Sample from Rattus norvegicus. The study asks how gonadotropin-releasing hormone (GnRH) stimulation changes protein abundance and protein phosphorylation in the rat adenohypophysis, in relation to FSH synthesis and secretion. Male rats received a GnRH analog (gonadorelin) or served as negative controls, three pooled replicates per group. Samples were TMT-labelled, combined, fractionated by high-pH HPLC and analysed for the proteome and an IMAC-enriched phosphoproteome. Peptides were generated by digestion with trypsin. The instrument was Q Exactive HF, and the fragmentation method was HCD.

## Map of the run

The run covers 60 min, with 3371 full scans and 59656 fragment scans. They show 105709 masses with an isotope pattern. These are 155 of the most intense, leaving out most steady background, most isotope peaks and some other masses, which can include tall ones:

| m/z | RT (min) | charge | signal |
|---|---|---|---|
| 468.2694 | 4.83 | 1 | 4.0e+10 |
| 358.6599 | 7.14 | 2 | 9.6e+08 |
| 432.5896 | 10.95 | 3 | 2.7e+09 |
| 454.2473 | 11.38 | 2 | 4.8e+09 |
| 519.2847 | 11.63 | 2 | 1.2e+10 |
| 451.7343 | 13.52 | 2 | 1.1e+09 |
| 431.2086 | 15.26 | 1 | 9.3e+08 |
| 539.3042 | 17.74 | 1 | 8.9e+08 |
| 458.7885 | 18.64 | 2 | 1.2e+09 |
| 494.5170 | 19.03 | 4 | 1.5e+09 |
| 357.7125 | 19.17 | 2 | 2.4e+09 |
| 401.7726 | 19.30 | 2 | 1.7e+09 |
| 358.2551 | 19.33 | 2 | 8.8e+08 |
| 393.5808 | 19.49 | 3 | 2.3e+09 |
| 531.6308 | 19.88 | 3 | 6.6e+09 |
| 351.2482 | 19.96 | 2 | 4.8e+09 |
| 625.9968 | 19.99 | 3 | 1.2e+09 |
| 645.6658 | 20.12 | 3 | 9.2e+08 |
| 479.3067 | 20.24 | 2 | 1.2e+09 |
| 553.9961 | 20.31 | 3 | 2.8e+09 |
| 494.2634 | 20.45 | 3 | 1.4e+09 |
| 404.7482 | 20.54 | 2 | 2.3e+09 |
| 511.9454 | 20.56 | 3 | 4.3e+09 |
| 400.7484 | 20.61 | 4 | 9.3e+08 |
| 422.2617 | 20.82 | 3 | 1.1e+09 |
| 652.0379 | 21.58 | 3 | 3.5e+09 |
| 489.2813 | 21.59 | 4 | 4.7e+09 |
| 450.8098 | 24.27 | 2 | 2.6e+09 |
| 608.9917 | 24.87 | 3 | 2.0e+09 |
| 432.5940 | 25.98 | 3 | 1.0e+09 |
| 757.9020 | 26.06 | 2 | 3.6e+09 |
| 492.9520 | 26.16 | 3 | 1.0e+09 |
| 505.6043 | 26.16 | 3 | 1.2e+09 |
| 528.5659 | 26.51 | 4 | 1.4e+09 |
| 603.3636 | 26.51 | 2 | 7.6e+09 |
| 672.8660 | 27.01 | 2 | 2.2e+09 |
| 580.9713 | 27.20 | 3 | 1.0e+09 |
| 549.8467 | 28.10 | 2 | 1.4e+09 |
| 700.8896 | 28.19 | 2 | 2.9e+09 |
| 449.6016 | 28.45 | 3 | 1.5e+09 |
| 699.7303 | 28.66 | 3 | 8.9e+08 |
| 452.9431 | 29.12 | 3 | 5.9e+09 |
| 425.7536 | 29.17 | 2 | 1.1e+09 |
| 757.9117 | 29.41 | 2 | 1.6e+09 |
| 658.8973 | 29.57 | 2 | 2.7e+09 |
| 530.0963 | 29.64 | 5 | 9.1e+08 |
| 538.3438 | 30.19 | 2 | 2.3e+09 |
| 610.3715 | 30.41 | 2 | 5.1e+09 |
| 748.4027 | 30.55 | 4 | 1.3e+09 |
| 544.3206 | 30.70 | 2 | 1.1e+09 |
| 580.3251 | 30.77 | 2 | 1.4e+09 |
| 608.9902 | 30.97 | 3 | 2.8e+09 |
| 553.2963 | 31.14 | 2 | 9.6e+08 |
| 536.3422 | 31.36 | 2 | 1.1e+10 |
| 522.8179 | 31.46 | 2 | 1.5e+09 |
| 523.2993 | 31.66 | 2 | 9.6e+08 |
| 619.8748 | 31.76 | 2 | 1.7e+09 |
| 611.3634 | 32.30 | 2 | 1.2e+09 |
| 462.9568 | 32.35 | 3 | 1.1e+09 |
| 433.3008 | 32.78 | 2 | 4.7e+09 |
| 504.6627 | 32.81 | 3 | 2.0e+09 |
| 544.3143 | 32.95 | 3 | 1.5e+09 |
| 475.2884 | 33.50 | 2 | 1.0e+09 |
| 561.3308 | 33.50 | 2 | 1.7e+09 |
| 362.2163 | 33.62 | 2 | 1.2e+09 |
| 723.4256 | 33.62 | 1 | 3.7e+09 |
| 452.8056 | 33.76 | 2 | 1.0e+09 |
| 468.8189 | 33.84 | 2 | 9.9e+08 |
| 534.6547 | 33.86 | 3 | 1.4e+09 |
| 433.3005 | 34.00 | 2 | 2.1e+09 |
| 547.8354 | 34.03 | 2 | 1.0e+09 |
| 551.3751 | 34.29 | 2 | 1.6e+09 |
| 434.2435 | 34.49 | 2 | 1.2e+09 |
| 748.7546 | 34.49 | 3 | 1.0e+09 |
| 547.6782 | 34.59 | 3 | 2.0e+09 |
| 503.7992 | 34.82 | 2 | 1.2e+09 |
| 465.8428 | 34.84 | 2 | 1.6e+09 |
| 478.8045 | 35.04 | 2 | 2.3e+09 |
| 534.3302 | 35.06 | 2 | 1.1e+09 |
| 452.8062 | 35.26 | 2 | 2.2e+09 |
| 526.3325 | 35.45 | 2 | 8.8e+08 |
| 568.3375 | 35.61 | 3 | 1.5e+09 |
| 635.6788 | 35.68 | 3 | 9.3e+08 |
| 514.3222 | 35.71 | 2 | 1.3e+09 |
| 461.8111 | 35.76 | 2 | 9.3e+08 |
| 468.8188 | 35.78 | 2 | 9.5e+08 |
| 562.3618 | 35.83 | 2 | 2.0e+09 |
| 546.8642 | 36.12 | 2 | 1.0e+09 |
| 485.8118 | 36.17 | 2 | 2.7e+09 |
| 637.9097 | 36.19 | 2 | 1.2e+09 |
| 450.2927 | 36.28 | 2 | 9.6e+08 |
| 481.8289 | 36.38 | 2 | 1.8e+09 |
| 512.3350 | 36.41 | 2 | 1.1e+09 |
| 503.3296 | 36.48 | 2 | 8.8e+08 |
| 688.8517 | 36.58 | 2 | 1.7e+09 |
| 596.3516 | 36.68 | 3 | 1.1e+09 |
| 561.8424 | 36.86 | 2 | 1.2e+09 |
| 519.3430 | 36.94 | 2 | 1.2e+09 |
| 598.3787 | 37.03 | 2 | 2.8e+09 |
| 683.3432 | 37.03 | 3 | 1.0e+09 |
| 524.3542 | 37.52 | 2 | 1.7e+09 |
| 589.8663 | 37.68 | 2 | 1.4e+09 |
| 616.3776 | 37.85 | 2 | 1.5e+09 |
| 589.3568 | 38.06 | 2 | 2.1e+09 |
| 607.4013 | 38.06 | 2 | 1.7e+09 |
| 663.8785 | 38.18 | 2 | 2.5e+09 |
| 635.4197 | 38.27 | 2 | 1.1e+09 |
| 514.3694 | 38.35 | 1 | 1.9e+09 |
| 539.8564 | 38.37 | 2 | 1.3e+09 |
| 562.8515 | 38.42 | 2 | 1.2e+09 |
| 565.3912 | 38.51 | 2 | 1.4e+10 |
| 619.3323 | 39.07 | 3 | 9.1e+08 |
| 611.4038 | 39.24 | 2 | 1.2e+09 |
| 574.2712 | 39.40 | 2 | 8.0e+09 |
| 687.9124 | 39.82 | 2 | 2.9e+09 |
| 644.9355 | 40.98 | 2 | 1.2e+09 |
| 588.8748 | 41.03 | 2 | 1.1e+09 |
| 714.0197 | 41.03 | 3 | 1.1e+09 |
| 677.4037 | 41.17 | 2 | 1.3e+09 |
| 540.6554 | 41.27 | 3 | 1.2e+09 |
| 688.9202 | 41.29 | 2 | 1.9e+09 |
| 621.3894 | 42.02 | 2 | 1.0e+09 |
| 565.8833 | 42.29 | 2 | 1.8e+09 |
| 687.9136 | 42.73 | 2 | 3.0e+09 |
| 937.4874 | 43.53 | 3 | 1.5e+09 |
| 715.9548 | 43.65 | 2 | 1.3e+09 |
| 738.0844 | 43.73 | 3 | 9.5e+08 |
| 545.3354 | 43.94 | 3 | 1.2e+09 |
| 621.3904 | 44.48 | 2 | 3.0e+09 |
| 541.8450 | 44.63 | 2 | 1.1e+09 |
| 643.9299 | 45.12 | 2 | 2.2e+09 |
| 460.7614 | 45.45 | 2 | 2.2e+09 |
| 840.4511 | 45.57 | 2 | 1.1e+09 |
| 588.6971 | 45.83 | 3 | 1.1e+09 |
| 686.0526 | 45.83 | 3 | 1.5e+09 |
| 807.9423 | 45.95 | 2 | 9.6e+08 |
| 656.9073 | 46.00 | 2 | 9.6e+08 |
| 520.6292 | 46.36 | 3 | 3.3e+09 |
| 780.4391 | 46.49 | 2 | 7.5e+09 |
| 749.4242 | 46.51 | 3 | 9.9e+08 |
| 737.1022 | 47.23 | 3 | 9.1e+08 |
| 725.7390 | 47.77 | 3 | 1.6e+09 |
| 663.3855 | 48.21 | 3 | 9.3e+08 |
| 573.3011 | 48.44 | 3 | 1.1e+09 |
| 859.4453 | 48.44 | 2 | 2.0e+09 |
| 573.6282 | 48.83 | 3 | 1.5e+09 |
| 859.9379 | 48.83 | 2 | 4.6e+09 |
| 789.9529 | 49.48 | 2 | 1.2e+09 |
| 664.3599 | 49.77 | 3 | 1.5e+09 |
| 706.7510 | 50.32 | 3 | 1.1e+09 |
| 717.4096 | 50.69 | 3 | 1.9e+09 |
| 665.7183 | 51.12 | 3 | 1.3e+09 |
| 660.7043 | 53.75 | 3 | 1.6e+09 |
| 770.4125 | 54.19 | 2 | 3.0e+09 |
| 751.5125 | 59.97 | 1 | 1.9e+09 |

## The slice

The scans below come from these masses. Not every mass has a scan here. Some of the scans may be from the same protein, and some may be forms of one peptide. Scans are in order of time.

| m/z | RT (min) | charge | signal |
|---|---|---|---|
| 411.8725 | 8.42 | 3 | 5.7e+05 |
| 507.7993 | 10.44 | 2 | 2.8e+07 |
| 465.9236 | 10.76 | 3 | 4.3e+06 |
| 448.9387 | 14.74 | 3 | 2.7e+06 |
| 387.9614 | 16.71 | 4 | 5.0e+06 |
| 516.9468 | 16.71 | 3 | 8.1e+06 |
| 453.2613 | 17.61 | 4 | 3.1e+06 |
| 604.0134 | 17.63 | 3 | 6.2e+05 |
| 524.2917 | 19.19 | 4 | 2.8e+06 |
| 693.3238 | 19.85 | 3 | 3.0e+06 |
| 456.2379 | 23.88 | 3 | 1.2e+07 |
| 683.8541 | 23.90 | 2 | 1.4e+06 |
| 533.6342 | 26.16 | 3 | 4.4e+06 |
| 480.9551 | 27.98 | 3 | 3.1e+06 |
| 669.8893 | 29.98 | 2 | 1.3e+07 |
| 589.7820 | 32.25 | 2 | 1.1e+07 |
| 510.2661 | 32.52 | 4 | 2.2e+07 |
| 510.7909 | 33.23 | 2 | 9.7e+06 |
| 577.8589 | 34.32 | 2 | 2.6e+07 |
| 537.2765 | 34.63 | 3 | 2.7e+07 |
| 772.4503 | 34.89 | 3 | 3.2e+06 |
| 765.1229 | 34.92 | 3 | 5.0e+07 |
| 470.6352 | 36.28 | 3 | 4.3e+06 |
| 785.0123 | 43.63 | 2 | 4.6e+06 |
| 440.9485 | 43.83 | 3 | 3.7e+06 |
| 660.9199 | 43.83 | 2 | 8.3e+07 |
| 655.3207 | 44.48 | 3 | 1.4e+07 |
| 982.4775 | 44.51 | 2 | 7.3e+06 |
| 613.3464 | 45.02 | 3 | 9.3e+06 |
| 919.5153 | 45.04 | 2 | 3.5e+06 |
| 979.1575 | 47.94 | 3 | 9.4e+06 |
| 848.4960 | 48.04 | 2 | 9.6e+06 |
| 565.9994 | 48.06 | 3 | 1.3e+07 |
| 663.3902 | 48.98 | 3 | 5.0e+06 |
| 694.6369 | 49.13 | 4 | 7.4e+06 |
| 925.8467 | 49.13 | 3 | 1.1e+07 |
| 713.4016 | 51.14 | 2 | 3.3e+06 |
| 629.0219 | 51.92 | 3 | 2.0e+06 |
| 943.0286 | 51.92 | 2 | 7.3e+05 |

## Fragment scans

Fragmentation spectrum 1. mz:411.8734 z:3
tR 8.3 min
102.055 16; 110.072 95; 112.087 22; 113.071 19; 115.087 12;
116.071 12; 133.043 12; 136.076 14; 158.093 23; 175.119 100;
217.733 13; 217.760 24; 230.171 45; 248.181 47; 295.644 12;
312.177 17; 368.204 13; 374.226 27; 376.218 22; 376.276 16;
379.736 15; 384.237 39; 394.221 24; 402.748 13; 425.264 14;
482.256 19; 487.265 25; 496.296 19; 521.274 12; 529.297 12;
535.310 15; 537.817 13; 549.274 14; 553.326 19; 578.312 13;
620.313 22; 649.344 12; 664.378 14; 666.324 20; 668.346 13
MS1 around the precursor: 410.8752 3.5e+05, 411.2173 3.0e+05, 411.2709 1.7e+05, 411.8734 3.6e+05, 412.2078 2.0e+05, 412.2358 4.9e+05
Rank 1: (tmt)-GSM(ox)C(cam)GALHR
Estimated confidence: 99%
Matched peaks:
110.07 Imm-H
112.09 Imm-R-NH3
133.04 Imm-C(cam)
158.09 y1-NH3
175.12 y1
230.17 intact tag
312.18 y2
374.23 b2
425.26 y3
496.30 y4
553.33 y5

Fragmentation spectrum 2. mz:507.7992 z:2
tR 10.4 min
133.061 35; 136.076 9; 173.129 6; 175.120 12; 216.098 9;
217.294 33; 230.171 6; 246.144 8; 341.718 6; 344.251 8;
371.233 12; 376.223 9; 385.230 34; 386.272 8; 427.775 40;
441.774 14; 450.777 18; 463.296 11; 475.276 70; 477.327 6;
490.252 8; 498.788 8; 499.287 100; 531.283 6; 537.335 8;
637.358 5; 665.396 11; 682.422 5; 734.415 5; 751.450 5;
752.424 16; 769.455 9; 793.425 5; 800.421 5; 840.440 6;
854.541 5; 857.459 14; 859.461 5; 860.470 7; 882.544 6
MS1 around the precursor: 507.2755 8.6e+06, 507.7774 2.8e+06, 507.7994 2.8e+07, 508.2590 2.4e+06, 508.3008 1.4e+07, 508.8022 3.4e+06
Rank 1: (tmt)-RPAQSIN
Estimated confidence: 85%
Matched peaks:
133.06 y1
216.10 internal QS
230.17 intact tag
246.14 y2
341.72 b4++
376.22 b5-H2O++
385.23 b5++
386.27 b1
441.77 b6++
498.79 parent-H2O++
499.29 parent-NH3++
537.34 b3-NH3
665.40 b4-NH3
682.42 b4
751.45 b5-H2O
752.42 b5-NH3
769.46 b5
854.54 a6
882.54 b6

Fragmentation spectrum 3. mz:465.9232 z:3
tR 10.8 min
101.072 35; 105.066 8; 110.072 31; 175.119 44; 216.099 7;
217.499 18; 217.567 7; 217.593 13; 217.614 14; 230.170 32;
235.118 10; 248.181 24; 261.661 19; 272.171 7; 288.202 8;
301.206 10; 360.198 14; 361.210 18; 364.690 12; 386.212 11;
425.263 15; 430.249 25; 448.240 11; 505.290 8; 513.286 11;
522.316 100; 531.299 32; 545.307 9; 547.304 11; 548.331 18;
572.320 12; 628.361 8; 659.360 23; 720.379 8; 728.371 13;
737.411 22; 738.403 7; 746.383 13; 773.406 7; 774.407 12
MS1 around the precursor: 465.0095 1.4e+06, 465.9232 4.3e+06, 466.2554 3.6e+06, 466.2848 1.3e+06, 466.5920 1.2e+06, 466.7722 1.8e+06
Rank 1: (tmt)-AETQSQPHIR
Estimated confidence: 99%
Matched peaks:
101.07 Imm-Q
110.07 Imm-H
175.12 y1
216.10 internal QS
230.17 intact tag
235.12 internal PH
261.66 y4++
288.20 y2
301.21 b1
360.20 y6-H2O++
425.26 y3
430.25 b2
505.29 y4-NH3
513.29 b3-H2O
522.32 y4
531.30 b3
659.36 b4
720.38 y6-NH3
728.37 b5-H2O
737.41 y6
746.38 b5

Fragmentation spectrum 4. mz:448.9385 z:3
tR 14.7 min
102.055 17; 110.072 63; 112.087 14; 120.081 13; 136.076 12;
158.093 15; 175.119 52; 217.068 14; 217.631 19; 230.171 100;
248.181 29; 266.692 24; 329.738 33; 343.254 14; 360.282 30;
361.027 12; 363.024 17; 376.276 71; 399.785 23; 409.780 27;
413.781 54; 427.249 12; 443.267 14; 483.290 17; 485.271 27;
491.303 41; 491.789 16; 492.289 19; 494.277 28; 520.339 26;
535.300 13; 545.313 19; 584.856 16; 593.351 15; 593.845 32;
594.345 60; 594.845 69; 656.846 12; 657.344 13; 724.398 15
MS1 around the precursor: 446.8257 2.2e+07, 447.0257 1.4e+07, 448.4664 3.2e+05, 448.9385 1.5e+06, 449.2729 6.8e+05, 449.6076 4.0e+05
Rank 1: (tmt)-NRPGSLDK(tmt)
Estimated confidence: 90%
Matched peaks:
112.09 Imm-R-NH3
230.17 intact tag
376.28 y1
443.27 parent-NH3+++
483.29 b2-NH3
485.27 b7++
491.30 y2
492.29 y7-H2O++
724.40 b5-NH3

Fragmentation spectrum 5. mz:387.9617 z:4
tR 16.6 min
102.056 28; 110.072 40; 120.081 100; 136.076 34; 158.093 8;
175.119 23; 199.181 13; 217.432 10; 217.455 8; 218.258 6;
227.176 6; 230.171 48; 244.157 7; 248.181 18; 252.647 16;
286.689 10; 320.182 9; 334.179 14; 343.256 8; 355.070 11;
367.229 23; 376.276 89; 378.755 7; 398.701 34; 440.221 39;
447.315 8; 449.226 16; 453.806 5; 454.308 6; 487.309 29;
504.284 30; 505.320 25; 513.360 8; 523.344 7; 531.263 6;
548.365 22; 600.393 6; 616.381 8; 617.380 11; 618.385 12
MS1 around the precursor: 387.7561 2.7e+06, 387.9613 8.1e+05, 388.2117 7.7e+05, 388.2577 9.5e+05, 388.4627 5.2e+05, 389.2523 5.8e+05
Rank 1: (tmt)-HHYETFEK(tmt)
Estimated confidence: 99%
Matched peaks:
102.06 Imm-E
110.07 Imm-H
120.08 Imm-F
136.08 Imm-Y
230.17 intact tag
244.16 y2-H2O++
252.65 b2++
334.18 b3++
367.23 b1
376.28 y1
398.70 b4++
440.22 b5-H2O++
449.23 b5++
487.31 y2-H2O
504.28 b2
505.32 y2

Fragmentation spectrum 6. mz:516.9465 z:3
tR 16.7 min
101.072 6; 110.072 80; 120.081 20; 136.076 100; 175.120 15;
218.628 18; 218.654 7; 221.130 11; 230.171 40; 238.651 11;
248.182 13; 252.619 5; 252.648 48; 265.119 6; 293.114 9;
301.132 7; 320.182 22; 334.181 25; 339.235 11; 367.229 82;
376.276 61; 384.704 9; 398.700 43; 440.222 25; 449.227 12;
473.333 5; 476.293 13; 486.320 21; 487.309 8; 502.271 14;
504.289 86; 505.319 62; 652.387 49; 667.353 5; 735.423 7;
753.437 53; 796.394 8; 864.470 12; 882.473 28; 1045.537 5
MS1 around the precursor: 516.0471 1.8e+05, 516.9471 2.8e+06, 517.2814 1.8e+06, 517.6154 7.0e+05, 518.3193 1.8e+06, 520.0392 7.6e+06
Same neutral mass as scan 5, at another charge and at about the same time. Shared peaks include scan 5's b1, b2, b2++, b3++, b4++, b5++, y1 and y2.
Rank 1: (tmt)-HHYETFEK(tmt)
Estimated confidence: 99%
Matched peaks:
110.07 Imm-H
120.08 Imm-F
136.08 Imm-Y
230.17 intact tag
252.65 b2++
265.12 internal YE-CO
293.11 internal YE
301.13 internal HY
334.18 b3++
339.24 a1
367.23 b1
376.28 y1
398.70 b4++
440.22 b5-H2O++
449.23 b5++
476.29 a2
487.31 y2-H2O
504.29 b2
505.32 y2
652.39 y3
667.35 b3
735.42 y4-H2O
753.44 y4
796.39 b4
864.47 y5-H2O
882.47 y5
1045.54 y6

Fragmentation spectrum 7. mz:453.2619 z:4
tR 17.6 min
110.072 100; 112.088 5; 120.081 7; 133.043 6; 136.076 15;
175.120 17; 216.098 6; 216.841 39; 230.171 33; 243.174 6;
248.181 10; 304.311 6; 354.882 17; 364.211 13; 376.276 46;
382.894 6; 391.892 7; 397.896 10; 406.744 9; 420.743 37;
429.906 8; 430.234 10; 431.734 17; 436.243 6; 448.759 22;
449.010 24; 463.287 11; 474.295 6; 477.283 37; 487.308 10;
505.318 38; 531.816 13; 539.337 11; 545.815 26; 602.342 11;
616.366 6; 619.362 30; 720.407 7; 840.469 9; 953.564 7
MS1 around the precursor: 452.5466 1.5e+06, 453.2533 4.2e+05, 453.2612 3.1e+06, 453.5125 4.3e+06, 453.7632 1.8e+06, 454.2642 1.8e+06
Rank 1: (tmt)-VRPEEIHTNEK(tmt)
Estimated confidence: 99%
Matched peaks:
110.07 Imm-H
112.09 Imm-R-NH3
216.10 internal TN
230.17 intact tag
243.17 b2++
364.21 b7+++
376.28 y1
397.90 b8+++
420.74 b5++
448.76 parent-H2O++++
449.01 parent-NH3++++
477.28 b6++
487.31 y2-H2O
505.32 y2
545.82 b7++
602.34 y3-NH3
619.36 y3
720.41 y4
953.56 b6

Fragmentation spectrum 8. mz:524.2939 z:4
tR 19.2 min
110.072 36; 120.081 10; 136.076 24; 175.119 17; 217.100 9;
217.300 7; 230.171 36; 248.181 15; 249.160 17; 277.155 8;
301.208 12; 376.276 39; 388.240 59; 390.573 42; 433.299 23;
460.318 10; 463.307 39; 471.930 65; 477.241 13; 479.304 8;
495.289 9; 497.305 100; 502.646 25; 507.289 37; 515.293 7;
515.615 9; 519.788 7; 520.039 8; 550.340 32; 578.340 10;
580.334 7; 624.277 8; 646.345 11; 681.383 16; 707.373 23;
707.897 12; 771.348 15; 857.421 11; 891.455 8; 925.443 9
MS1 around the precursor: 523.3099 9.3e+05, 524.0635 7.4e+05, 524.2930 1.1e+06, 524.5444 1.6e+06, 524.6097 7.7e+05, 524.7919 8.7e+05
Rank 1: (tmt)-RDVK(tmt)PDEDMSSK(tmt)
Estimated confidence: 90%
Matched peaks:
230.17 intact tag
376.28 y1
390.57 b6+++
463.31 y2
471.93 b8+++
515.62 b9+++
519.79 parent-H2O++++
520.04 parent-NH3++++
550.34 y3
681.38 y4
925.44 y6

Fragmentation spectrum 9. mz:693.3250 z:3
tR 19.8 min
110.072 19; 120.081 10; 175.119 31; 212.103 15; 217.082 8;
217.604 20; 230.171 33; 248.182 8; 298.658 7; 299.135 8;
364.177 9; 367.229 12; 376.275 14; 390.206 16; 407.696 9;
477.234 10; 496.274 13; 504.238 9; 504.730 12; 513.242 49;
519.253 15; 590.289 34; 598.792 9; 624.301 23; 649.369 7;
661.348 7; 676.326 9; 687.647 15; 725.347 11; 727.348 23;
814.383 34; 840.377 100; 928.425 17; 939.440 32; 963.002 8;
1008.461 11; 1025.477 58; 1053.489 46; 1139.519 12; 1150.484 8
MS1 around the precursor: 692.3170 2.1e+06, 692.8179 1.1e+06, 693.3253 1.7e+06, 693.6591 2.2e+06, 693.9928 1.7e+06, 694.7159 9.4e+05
Rank 1: (tmt)-C(cam)SFTDVNPNSHAEQSR
Estimated confidence: 99%
Matched peaks:
110.07 Imm-H
120.08 Imm-F
175.12 y1
212.10 internal NP
217.08 internal TD
230.17 intact tag
299.14 internal PNS
364.18 y6++
390.21 b1
407.70 y7++
477.23 b2
504.24 y9-H2O++
504.73 y9-NH3++
513.24 y9++
519.25 y4
590.29 y5
624.30 b3
687.65 parent-NH3+++
725.35 b4
727.35 y6
814.38 y7
840.38 b5
928.43 y8
939.44 b6
1008.46 y9-NH3
1025.48 y9
1053.49 b7
1139.52 y10

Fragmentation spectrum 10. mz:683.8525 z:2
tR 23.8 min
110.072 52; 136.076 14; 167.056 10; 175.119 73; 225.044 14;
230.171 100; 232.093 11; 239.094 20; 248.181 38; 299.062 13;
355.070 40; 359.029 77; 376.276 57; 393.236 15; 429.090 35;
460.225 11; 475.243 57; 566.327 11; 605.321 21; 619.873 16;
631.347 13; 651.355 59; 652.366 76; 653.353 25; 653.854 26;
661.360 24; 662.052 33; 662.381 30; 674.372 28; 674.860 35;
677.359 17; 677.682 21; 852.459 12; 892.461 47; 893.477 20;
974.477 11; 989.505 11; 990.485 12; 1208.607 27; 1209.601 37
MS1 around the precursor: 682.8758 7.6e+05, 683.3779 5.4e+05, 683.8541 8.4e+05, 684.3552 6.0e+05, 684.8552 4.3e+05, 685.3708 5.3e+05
Rank 1: (tmt)-YAEALDYHR
Estimated confidence: 90%
Matched peaks:
110.07 Imm-H
136.08 Imm-Y
175.12 y1
230.17 intact tag
393.24 b1
475.24 y3
892.46 b6
974.48 y8

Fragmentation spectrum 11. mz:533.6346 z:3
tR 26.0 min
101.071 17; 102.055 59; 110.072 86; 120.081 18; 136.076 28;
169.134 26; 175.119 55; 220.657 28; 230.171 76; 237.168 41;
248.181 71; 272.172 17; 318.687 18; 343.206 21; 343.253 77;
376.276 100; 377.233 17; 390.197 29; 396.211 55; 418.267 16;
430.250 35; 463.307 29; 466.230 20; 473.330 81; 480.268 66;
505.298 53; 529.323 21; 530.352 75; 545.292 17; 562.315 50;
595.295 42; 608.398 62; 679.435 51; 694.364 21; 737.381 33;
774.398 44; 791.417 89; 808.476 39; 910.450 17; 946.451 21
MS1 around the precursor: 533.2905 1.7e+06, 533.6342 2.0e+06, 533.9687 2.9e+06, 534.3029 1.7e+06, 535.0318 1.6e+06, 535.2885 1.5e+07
Rank 1: (tmt)-LPPAAEPVDHAPR
Estimated confidence: 99%
Matched peaks:
102.06 Imm-E
110.07 Imm-H
175.12 y1
230.17 intact tag
272.17 y2
343.21 y3
343.25 b1
396.21 y7++
466.23 internal PPAAE
480.27 y4
595.30 y5
608.40 b4
679.44 b5
694.36 y6
791.42 y7
808.48 b6

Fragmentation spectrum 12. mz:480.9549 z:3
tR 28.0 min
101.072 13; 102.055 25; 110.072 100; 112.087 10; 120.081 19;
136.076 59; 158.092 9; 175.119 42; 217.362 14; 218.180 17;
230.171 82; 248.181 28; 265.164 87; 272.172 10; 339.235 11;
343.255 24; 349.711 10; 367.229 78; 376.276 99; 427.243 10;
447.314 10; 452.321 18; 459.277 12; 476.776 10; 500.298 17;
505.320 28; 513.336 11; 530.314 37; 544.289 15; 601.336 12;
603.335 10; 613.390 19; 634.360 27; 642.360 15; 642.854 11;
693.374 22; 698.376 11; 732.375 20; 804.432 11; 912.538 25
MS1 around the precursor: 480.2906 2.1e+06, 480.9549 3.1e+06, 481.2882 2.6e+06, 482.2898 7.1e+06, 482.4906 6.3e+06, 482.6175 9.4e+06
Rank 1: (tmt)-NVGLLADTRPR
Estimated confidence: 99%
Matched peaks:
112.09 Imm-R-NH3
158.09 y1-NH3
175.12 y1
230.17 intact tag
265.16 y4++
272.17 y2
613.39 b4
912.54 b7

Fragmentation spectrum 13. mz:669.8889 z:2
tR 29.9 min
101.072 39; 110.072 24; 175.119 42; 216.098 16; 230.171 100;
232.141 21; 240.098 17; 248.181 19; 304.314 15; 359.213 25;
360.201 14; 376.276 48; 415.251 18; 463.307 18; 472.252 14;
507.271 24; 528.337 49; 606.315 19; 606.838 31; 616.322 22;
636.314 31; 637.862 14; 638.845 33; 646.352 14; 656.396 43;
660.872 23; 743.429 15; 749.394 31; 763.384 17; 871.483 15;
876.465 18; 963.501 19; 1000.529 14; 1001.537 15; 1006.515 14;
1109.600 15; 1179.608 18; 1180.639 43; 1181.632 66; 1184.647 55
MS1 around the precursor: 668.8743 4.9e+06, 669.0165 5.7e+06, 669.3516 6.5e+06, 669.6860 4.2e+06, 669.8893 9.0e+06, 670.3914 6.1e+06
Rank 1: (tmt)-EQEFISK(tmt)
Estimated confidence: 99%
Matched peaks:
101.07 Imm-Q
230.17 intact tag
359.21 b1
376.28 y1
463.31 y2
763.38 b4
876.47 b5
963.50 b6
Likely also present: (tmt)-QGLQSQEQQLEFQGR, 3+, precursor 669.02. Ions: y1 175.12, y2 232.14, y3 360.20, b2 415.25, y4 507.27, b3 528.34, y5 636.31, b4 656.40, b5 743.43, y6 749.39, b6 871.48, b7 1000.53

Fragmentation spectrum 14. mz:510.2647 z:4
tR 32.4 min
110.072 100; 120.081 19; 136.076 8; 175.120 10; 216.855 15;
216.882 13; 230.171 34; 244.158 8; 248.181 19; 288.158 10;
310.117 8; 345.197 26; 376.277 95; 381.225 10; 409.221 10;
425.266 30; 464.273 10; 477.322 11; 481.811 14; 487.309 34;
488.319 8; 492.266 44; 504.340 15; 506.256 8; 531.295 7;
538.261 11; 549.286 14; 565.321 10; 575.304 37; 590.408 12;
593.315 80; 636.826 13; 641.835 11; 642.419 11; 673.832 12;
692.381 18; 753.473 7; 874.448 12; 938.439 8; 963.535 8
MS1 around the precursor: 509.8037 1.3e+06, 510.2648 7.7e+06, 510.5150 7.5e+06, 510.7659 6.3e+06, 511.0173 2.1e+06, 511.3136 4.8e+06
Rank 1: (tmt)-DFTVSALHGDM(ox)DQK(tmt)
Estimated confidence: 99%
Matched peaks:
110.07 Imm-H
120.08 Imm-F
230.17 intact tag
244.16 y2-NH3++
288.16 internal TVS
310.12 internal HGD
345.20 b1
376.28 y1
409.22 internal SALH
464.27 a2
487.31 y2-NH3
492.27 b2
504.34 y2
506.26 y7-CH4SO++
538.26 y7++
565.32 a3
575.30 b3-H2O
593.32 b3
636.83 b10++
641.84 y10-CH4SO++
673.83 y10++
692.38 b4
874.45 y6-CH4SO
938.44 y6
963.54 b7

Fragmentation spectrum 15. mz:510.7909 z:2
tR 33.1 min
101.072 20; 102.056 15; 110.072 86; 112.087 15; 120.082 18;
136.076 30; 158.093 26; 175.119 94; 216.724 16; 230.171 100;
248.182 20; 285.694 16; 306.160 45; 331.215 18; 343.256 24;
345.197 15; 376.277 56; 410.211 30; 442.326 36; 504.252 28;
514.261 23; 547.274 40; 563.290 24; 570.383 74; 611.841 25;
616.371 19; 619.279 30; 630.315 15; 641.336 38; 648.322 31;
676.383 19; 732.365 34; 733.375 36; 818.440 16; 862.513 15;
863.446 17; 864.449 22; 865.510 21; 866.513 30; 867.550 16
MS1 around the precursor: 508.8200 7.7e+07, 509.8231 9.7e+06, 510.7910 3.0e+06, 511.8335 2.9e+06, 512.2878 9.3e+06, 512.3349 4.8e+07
Rank 1: (tmt)-DLM(ox)GALR
Estimated confidence: 30%
Could also be: (tmt)-DMLGSLR (25%); (tmt)-DSPGFLR (10%)
More than one sequence is compatible with the scan.
Matched peaks under the best match:
112.09 Imm-R-NH3
158.09 y1-NH3
175.12 y1
230.17 intact tag
345.20 b1
563.29 y5
676.38 y6
733.38 b5
Likely also present: (tmt)-IVQPMIDQSNR, 3+, precursor 510.62. Ions: b2 442.33, y4 504.25, b3 570.38, y5 619.28, y6 732.37

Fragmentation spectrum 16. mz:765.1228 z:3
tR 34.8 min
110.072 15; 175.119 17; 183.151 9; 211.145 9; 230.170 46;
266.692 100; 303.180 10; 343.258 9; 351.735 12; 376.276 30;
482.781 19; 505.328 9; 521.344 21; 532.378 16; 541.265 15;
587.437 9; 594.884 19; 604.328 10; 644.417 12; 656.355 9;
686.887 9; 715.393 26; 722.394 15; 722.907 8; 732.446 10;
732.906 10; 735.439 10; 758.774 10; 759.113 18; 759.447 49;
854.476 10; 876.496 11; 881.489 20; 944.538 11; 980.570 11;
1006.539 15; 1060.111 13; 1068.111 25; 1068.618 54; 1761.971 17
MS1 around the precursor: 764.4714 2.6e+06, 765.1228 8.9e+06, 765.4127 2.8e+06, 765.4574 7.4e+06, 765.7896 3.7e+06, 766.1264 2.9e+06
Rank 1: (tmt)-K(tmt)GVAINFVTEEDK(tmt)R
Estimated confidence: 99%
Matched peaks:
175.12 y1
230.17 intact tag
266.69 y2++
521.34 b6++
532.38 y2
587.44 b1
594.88 b7++
644.42 b8++
759.11 parent-H2O+++
759.45 b10++
881.49 b12++
1006.54 y6
1060.11 b13++
1761.97 b12

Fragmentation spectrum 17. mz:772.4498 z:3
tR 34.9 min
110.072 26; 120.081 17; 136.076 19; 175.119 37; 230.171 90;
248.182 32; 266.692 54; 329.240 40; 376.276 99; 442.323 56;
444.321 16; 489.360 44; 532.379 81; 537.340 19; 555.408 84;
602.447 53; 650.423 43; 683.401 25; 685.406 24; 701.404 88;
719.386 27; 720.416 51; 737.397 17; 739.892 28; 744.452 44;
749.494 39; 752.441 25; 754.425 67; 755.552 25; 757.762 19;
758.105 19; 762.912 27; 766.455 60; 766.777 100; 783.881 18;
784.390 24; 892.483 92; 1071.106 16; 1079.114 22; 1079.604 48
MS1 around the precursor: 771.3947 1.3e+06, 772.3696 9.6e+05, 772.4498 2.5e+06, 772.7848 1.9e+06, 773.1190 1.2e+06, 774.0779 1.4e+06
Rank 1: unknown

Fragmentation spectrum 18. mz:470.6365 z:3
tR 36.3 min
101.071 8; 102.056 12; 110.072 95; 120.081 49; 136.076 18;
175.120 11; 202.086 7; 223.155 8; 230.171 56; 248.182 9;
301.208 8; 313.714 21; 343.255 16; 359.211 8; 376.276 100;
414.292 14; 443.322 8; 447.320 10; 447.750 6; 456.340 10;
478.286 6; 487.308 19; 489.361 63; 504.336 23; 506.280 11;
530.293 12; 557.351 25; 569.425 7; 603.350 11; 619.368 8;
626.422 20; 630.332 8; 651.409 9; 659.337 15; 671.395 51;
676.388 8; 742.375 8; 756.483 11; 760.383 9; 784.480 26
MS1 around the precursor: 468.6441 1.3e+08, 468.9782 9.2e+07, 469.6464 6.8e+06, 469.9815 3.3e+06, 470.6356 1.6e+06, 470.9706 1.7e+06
Rank 1: (tmt)-LVDNIHIK(tmt)
Estimated confidence: 99%
Matched peaks:
110.07 Imm-H
230.17 intact tag
313.71 y3++
343.26 b1
376.28 y1
489.36 y2
557.35 b3
626.42 y3
671.40 b4
756.48 a5
784.48 b5

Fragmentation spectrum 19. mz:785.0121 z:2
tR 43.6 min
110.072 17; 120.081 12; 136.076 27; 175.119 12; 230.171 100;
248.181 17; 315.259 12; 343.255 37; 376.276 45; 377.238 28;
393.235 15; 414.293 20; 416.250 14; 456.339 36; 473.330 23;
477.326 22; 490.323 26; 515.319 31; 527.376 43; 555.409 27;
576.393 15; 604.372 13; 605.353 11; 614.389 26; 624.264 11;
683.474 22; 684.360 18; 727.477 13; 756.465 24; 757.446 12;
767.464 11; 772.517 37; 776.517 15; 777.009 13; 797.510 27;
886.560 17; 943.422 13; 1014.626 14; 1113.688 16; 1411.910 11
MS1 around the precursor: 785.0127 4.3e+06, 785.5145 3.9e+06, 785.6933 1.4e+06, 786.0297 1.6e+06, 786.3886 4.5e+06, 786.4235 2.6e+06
Rank 1: (tmt)-LIVQNPVVTK(tmt)
Estimated confidence: 99%
Matched peaks:
230.17 intact tag
315.26 a1
343.26 b1
376.28 y1
456.34 b2
477.33 y2
555.41 b3
576.39 y3
683.47 b4
772.52 y5
797.51 b5
886.56 y6
1014.63 y7
1113.69 y8

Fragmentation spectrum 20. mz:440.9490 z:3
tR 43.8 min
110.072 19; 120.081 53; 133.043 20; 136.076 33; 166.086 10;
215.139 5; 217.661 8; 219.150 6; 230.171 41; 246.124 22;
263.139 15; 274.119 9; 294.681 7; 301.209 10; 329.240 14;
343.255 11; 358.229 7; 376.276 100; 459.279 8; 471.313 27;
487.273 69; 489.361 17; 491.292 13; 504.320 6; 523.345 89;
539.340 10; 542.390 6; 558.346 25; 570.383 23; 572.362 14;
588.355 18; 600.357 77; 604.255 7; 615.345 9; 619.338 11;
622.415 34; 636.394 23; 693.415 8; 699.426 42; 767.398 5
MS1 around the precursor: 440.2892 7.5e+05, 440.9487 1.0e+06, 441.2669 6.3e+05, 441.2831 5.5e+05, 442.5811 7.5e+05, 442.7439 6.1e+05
Rank 1: (tmt)-AGEIVVFK(tmt)
Estimated confidence: 99%
Matched peaks:
120.08 Imm-F
230.17 intact tag
301.21 b1
358.23 b2
376.28 y1
459.28 a3
487.27 b3
523.35 y2
572.36 a4
600.36 b4
622.42 y3
699.43 b5

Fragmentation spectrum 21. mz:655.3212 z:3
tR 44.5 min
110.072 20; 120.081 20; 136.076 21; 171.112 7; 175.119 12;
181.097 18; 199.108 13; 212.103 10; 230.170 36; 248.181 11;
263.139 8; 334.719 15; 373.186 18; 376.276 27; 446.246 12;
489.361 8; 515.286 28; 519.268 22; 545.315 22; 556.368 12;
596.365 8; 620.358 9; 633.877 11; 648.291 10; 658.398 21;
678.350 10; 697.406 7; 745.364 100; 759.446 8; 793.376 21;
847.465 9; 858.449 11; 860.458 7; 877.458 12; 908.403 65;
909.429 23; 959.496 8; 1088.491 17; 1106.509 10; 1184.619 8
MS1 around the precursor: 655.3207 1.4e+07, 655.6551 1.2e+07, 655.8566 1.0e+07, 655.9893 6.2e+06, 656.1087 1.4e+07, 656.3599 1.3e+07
Rank 1: (tmt)-GPMYDDPTLPEGWTR
Estimated confidence: 99%
Matched peaks:
136.08 Imm-Y
171.11 internal PT-CO
175.12 y1
181.10 internal PT-H2O
199.11 internal PT
230.17 intact tag
373.19 y6++
515.29 b3
519.27 y4
678.35 b4
745.36 y6
793.38 b5
858.45 y7
908.40 b6
959.50 y8
1088.49 b8-H2O
1106.51 b8
Likely also present: (tmt)-TDVLTPAGTTIHGLHALEQGGFR, 4+, precursor 655.86. Ions: b2 446.25, b3 545.32, b4 658.40, b5 759.45, y8 877.46, y11 1184.62

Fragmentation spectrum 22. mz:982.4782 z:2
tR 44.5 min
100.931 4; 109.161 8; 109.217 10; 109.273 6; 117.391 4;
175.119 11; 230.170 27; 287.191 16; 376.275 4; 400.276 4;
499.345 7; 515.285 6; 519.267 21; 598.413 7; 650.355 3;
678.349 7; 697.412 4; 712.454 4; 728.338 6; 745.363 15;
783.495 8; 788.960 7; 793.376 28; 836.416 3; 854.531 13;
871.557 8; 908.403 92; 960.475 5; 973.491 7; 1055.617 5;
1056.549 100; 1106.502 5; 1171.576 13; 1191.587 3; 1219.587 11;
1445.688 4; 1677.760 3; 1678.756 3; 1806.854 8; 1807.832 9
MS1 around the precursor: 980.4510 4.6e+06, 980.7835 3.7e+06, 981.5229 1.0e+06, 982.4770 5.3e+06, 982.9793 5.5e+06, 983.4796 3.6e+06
The same neutral mass as scan 21, in a different charge state and at about the same time. Shared peaks include that scan's b3, b4, b5, b6, b8, y1, y4 and y6.
Rank 1: (tmt)-GPMYDDPTLPEGWTR
Estimated confidence: 99%
Matched peaks:
175.12 y1
230.17 intact tag
287.19 b1
515.29 b3
519.27 y4
650.36 a4
678.35 b4
728.34 y6-NH3
745.36 y6
793.38 b5
908.40 b6
1056.55 y9
1106.50 b8
1171.58 y10
1191.59 a9
1219.59 b9
1445.69 b11
1677.76 y14
1678.76 y14 iso1

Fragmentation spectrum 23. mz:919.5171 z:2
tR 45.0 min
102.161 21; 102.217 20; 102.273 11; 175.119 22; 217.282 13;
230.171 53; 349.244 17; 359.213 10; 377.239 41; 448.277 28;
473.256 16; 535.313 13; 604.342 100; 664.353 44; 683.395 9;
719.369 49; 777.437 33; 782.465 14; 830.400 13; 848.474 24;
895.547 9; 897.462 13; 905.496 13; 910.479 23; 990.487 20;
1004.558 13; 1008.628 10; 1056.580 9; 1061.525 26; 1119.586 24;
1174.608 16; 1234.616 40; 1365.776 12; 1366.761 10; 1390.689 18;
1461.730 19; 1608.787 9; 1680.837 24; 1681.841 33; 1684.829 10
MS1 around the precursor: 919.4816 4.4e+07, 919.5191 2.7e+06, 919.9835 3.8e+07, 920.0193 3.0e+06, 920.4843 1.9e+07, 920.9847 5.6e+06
Rank 1: (tmt)-ENPLVILPAQETER
Estimated confidence: 90%
Matched peaks:
175.12 y1
230.17 intact tag
359.21 b1
473.26 b2
683.40 b4
782.47 b5
830.40 y7
895.55 b6
1008.63 b7
1056.58 y9
1365.78 y12
Likely also present: (tmt)-FASEIAGVDDLGTTGR, 2+, precursor 919.48. Ions: b2 448.28, y6 604.34, b4 664.35, y7 719.37, b5 777.44, b6 848.47, b7 905.50, y10 990.49, b8 1004.56, y11 1061.53, b9 1119.59, y12 1174.61, b10 1234.62, y14 1390.69

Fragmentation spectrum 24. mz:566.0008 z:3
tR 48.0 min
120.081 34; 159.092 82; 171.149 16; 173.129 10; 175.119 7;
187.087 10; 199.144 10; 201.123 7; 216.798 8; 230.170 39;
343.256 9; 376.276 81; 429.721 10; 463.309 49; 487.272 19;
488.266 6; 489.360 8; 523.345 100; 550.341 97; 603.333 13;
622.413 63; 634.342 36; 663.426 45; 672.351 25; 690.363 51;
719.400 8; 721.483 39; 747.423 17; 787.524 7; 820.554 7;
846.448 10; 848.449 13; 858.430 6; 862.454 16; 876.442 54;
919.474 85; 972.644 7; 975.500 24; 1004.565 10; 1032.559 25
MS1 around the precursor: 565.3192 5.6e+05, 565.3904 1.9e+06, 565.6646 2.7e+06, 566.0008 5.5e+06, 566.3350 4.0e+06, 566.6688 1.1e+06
Rank 1: (tmt)-ATNSSWVVVFK(tmt)
Estimated confidence: 99%
Matched peaks:
120.08 Imm-F
159.09 Imm-W
171.15 internal VV-CO
199.14 internal VV
230.17 intact tag
376.28 y1
523.35 y2
603.33 b4
622.41 y3
672.35 b5-H2O
690.36 b5
721.48 y4
820.55 y5
848.45 a6
858.43 b6-H2O
876.44 b6

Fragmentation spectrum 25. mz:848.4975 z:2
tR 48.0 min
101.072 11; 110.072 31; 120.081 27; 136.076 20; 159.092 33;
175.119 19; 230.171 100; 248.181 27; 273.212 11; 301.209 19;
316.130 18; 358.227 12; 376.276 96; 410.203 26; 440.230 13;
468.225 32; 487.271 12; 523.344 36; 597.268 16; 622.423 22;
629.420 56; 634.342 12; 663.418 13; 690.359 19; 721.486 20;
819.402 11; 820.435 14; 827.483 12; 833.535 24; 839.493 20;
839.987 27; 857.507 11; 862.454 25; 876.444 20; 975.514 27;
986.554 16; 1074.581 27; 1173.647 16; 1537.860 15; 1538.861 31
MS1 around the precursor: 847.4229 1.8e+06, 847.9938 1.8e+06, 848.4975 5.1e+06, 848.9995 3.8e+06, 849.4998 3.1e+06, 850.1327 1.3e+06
Same neutral mass as scan 24, in a different charge state and at about the same time. Recurring here: that scan's b5, b6, y1, y2, y3 and y4.
Rank 1: (tmt)-ATNSSWVVVFK(tmt)
Estimated confidence: 99%
Matched peaks:
120.08 Imm-F
159.09 Imm-W
230.17 intact tag
273.21 a1
301.21 b1
376.28 y1
523.34 y2
622.42 y3
690.36 b5
721.49 y4
839.49 parent-H2O++
839.99 parent-NH3++
876.44 b6
975.51 b7
1074.58 b8
1173.65 b9

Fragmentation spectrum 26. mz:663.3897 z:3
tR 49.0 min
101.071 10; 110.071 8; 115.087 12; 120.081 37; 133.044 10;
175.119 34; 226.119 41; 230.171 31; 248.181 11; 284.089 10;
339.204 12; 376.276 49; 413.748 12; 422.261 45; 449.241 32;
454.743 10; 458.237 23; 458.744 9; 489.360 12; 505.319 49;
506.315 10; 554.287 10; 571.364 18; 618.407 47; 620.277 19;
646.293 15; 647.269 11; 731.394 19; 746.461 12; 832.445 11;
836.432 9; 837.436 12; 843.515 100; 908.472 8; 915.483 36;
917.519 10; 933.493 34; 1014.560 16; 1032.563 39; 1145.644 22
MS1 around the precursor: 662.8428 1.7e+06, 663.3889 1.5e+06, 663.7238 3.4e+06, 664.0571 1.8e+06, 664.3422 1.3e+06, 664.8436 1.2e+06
Rank 1: (tmt)-LDLC(cam)TTVLPQIEK(tmt)
Estimated confidence: 99%
Matched peaks:
101.07 Imm-Q
133.04 Imm-C(cam)
226.12 internal PQ
230.17 intact tag
339.20 internal LPQ
376.28 y1
413.75 y5-NH3++
422.26 y5++
505.32 y2
571.36 b3
618.41 y3
731.39 b4
746.46 y4
832.45 b5
843.52 y5
915.48 b6-H2O
933.49 b6
1014.56 b7-H2O
1032.56 b7
1145.64 b8

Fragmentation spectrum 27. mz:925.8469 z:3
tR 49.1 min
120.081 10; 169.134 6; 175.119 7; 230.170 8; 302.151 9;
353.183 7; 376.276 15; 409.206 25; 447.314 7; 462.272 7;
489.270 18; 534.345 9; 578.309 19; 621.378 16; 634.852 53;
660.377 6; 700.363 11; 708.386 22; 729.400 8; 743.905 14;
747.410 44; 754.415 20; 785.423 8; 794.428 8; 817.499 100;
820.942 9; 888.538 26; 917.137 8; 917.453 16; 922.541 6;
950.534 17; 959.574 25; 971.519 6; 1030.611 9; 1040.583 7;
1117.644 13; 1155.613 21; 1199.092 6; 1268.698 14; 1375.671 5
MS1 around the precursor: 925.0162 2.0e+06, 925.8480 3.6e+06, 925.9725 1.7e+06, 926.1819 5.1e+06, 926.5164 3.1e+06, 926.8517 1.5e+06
Rank 1: (tmt)-TIDTSPPVDIFATASAAAPVSSAK(tmt)
Estimated confidence: 99%
Matched peaks:
120.08 Imm-F
230.17 intact tag
376.28 y1
409.21 internal PPVD
447.31 y2
534.35 y3
621.38 y4
660.38 b4
729.40 b5-H2O
747.41 b5
754.42 y14++
817.50 y6
888.54 y7
959.57 y8
1030.61 y9
1040.58 b8
1117.64 y10
1155.61 b9
1268.70 b10

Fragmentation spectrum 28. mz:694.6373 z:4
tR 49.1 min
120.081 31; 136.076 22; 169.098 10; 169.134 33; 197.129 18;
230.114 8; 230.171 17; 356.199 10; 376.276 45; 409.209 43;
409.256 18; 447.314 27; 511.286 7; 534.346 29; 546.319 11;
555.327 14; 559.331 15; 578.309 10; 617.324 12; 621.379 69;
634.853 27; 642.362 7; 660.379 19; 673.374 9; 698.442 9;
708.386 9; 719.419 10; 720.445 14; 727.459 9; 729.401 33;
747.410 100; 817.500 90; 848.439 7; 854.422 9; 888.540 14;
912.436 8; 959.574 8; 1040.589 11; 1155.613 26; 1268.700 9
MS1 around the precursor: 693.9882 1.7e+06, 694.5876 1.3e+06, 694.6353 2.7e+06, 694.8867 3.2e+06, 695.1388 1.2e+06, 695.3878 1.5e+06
The same neutral mass as scan 27, at another charge and at about the same time. Shared peaks include scan 27's b10, y1, y2, y3, y4, y6, y7 and y8.
Rank 1: (tmt)-TIDTSPPVDIFATASAAAPVSSAK(tmt)
Estimated confidence: 99%
Matched peaks:
120.08 Imm-F
169.10 internal AP
169.13 internal PV-CO
197.13 internal PV
230.11 internal ASA
230.17 intact tag
376.28 y1
409.21 internal PPVD
409.26 y6++
447.31 y2
534.35 y3
559.33 b3
621.38 y4
642.36 b4-H2O
660.38 b4
719.42 a5
720.45 y5
729.40 b5-H2O
747.41 b5
817.50 y6
888.54 y7
959.57 y8
1040.59 b8
1155.61 b9
1268.70 b10

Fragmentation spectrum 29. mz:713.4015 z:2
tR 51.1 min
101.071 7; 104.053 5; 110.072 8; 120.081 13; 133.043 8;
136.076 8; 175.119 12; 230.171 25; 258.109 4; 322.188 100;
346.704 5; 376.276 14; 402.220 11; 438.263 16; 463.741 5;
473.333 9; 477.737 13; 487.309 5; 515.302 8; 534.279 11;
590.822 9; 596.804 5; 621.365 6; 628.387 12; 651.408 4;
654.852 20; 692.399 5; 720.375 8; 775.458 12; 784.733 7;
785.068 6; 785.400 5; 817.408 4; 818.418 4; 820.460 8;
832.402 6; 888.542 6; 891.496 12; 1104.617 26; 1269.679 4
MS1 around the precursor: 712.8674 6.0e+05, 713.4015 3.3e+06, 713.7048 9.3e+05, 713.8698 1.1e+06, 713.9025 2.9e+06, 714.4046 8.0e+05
Rank 1: (tmt)-GDLLFLTN(deam)FR
Estimated confidence: 99%
Matched peaks:
120.08 Imm-F
175.12 y1
230.17 intact tag
322.19 y2
402.22 b2
487.31 a3
515.30 b3
628.39 b4
775.46 b5
888.54 b6
1104.62 b8

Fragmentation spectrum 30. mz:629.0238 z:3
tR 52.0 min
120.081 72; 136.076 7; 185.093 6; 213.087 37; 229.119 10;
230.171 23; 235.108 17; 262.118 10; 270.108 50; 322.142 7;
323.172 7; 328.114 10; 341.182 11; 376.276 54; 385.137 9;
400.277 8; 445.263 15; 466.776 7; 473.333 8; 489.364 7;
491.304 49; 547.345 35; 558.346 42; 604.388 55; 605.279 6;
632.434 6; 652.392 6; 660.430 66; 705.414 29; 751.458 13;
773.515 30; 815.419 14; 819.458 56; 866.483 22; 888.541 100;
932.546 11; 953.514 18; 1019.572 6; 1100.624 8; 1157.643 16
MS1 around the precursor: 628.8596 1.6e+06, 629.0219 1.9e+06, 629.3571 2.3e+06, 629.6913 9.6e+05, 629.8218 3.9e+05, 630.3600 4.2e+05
Rank 1: (tmt)-NTLFNLSN(deam)FLDK(tmt)
Estimated confidence: 99%
Matched peaks:
120.08 Imm-F
229.12 internal LD
230.17 intact tag
262.12 internal FN
376.28 y1
445.26 b2
491.30 y2
558.35 b3
604.39 y3
705.41 b4
751.46 y4
819.46 b5
866.48 y5
932.55 b6
953.51 y6
1019.57 b7

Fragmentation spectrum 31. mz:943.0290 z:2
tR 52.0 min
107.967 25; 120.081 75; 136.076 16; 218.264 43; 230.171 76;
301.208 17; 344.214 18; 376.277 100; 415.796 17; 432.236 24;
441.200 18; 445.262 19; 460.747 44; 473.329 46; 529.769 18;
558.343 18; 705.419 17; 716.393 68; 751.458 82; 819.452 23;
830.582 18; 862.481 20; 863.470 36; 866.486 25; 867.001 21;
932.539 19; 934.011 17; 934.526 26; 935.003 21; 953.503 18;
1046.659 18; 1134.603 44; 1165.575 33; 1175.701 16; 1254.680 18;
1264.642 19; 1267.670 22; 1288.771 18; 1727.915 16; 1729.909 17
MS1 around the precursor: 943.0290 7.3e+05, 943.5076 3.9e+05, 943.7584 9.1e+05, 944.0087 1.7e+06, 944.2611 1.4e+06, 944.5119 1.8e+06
The same neutral mass as scan 30, in a different charge state and at about the same time. Recurring here: scan 30's b3, b4, b5, b6, y1, y4, y5 and y6.
Rank 1: (tmt)-NTLFNLSN(deam)FLDK(tmt)
Estimated confidence: 99%
Matched peaks:
120.08 Imm-F
230.17 intact tag
344.21 b1
376.28 y1
445.26 b2
558.34 b3
705.42 b4
751.46 y4
819.45 b5
866.49 y5
932.54 b6
934.01 parent-H2O++
934.53 parent-NH3++
953.50 y6
1134.60 b8
1264.64 b9-NH3

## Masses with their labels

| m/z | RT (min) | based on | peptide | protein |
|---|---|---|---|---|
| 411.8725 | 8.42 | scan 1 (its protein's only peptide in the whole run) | (tmt)-GSM(ox)C(cam)GALHR | Wscd1 (rests on one peptide) |
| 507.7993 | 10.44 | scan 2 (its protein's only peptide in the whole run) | (tmt)-RPAQSIN | Alyref (rests on one peptide) |
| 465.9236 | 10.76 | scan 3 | (tmt)-AETQSQPHIR | Etl4 |
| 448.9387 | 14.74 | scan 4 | (tmt)-NRPGSLDK(tmt) | Etl4 |
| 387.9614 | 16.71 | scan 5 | (tmt)-HHYETFEK(tmt) | Fam20c |
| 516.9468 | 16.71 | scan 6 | (tmt)-HHYETFEK(tmt) | Fam20c |
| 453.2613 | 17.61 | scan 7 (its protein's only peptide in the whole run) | (tmt)-VRPEEIHTNEK(tmt) | Mtmr12 (rests on one peptide) |
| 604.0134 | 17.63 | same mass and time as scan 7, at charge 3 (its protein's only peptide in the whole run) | (tmt)-VRPEEIHTNEK(tmt) | Mtmr12 (rests on one peptide) |
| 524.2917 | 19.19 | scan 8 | (tmt)-RDVK(tmt)PDEDMSSK(tmt) | Etl4 |
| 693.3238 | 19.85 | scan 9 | (tmt)-C(cam)SFTDVNPNSHAEQSR | Etl4 |
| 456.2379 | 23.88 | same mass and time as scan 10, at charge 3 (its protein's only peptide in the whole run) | (tmt)-YAEALDYHR | Cdc16 (rests on one peptide) |
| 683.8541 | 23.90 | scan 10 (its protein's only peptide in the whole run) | (tmt)-YAEALDYHR | Cdc16 (rests on one peptide) |
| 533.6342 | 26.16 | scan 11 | (tmt)-LPPAAEPVDHAPR | Fam20c |
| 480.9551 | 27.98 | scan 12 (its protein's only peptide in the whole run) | (tmt)-NVGLLADTRPR | Cdan1 (rests on one peptide) |
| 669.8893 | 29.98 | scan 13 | (tmt)-EQEFISK(tmt) | Usp34 |
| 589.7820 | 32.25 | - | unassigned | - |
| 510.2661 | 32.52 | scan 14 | (tmt)-DFTVSALHGDM(ox)DQK(tmt) | Eif4a2 |
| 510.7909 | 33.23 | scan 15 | (tmt)-DLM(ox)GALR (only a guess) | - |
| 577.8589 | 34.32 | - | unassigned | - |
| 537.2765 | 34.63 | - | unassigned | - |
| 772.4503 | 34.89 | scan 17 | unassigned | - |
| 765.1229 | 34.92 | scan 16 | (tmt)-K(tmt)GVAINFVTEEDK(tmt)R | Eif4a2 |
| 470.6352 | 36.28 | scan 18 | (tmt)-LVDNIHIK(tmt) | Usp34 |
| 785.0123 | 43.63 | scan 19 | (tmt)-LIVQNPVVTK(tmt) | Usp34 |
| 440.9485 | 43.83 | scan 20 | (tmt)-AGEIVVFK(tmt) | Sec11c |
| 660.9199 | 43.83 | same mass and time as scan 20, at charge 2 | (tmt)-AGEIVVFK(tmt) | Sec11c |
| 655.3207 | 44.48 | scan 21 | (tmt)-GPMYDDPTLPEGWTR | Mecp2 |
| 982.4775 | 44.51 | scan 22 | (tmt)-GPMYDDPTLPEGWTR | Mecp2 |
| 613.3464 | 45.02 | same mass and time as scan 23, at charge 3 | (tmt)-ENPLVILPAQETER | Ric8a |
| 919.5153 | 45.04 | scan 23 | (tmt)-ENPLVILPAQETER | Ric8a |
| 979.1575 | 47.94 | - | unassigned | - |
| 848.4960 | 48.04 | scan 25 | (tmt)-ATNSSWVVVFK(tmt) | Snap91 |
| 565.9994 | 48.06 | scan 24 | (tmt)-ATNSSWVVVFK(tmt) | Snap91 |
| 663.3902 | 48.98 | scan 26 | (tmt)-LDLC(cam)TTVLPQIEK(tmt) | Katnb1 |
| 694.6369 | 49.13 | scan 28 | (tmt)-TIDTSPPVDIFATASAAAPVSSAK(tmt) | Snap91 |
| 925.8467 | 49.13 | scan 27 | (tmt)-TIDTSPPVDIFATASAAAPVSSAK(tmt) | Snap91 |
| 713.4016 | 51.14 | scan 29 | (tmt)-GDLLFLTN(deam)FR | Sec11c |
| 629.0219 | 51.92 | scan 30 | (tmt)-NTLFNLSN(deam)FLDK(tmt) | Snap91 (or a close relative) |
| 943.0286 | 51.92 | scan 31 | (tmt)-NTLFNLSN(deam)FLDK(tmt) | Snap91 (or a close relative) |

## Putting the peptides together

- Scans 3, 4, 8 and 9: 4 peptides of Enhancer trap locus 4 (Etl4, A0A8I6GEH8). These scans cover residues 423-434, 1196-1211, 1567-1576 and 1805-1812 of its 1992 residues.
- Scans 5, 6 and 11: 2 peptides of FAM20C (Fam20c, B1WBN7). These scans cover residues 105-117 and 455-462 of its 579 residues.
- Scans 13, 18 and 19: 3 peptides of Ubiquitin carboxyl-terminal hydrolase 34 (Usp34, A0A8I5ZVK3). These scans cover residues 1176-1182, 1782-1789 and 2859-2868 of its 3583 residues.
- Scans 14 and 16: 2 peptides of Eukaryotic initiation factor 4A-II (Eif4a2, Q5RKI1). These scans cover residues 297-310 and 370-383 of its 407 residues.
- Scans 20 and 29: 2 peptides of Signal peptidase complex catalytic subunit SEC11C (Sec11c, Q9WTR7). These scans cover residues 76-85 and 91-98 of its 192 residues.
- Scans 24, 25, 27, 28, 30 and 31: 3 peptides of Clathrin coat assembly protein AP180 (Snap91, Q05140). These scans cover residues 67-77, 101-112 and 321-344 of its 915 residues. 1 of the peptides could also come from a close relative.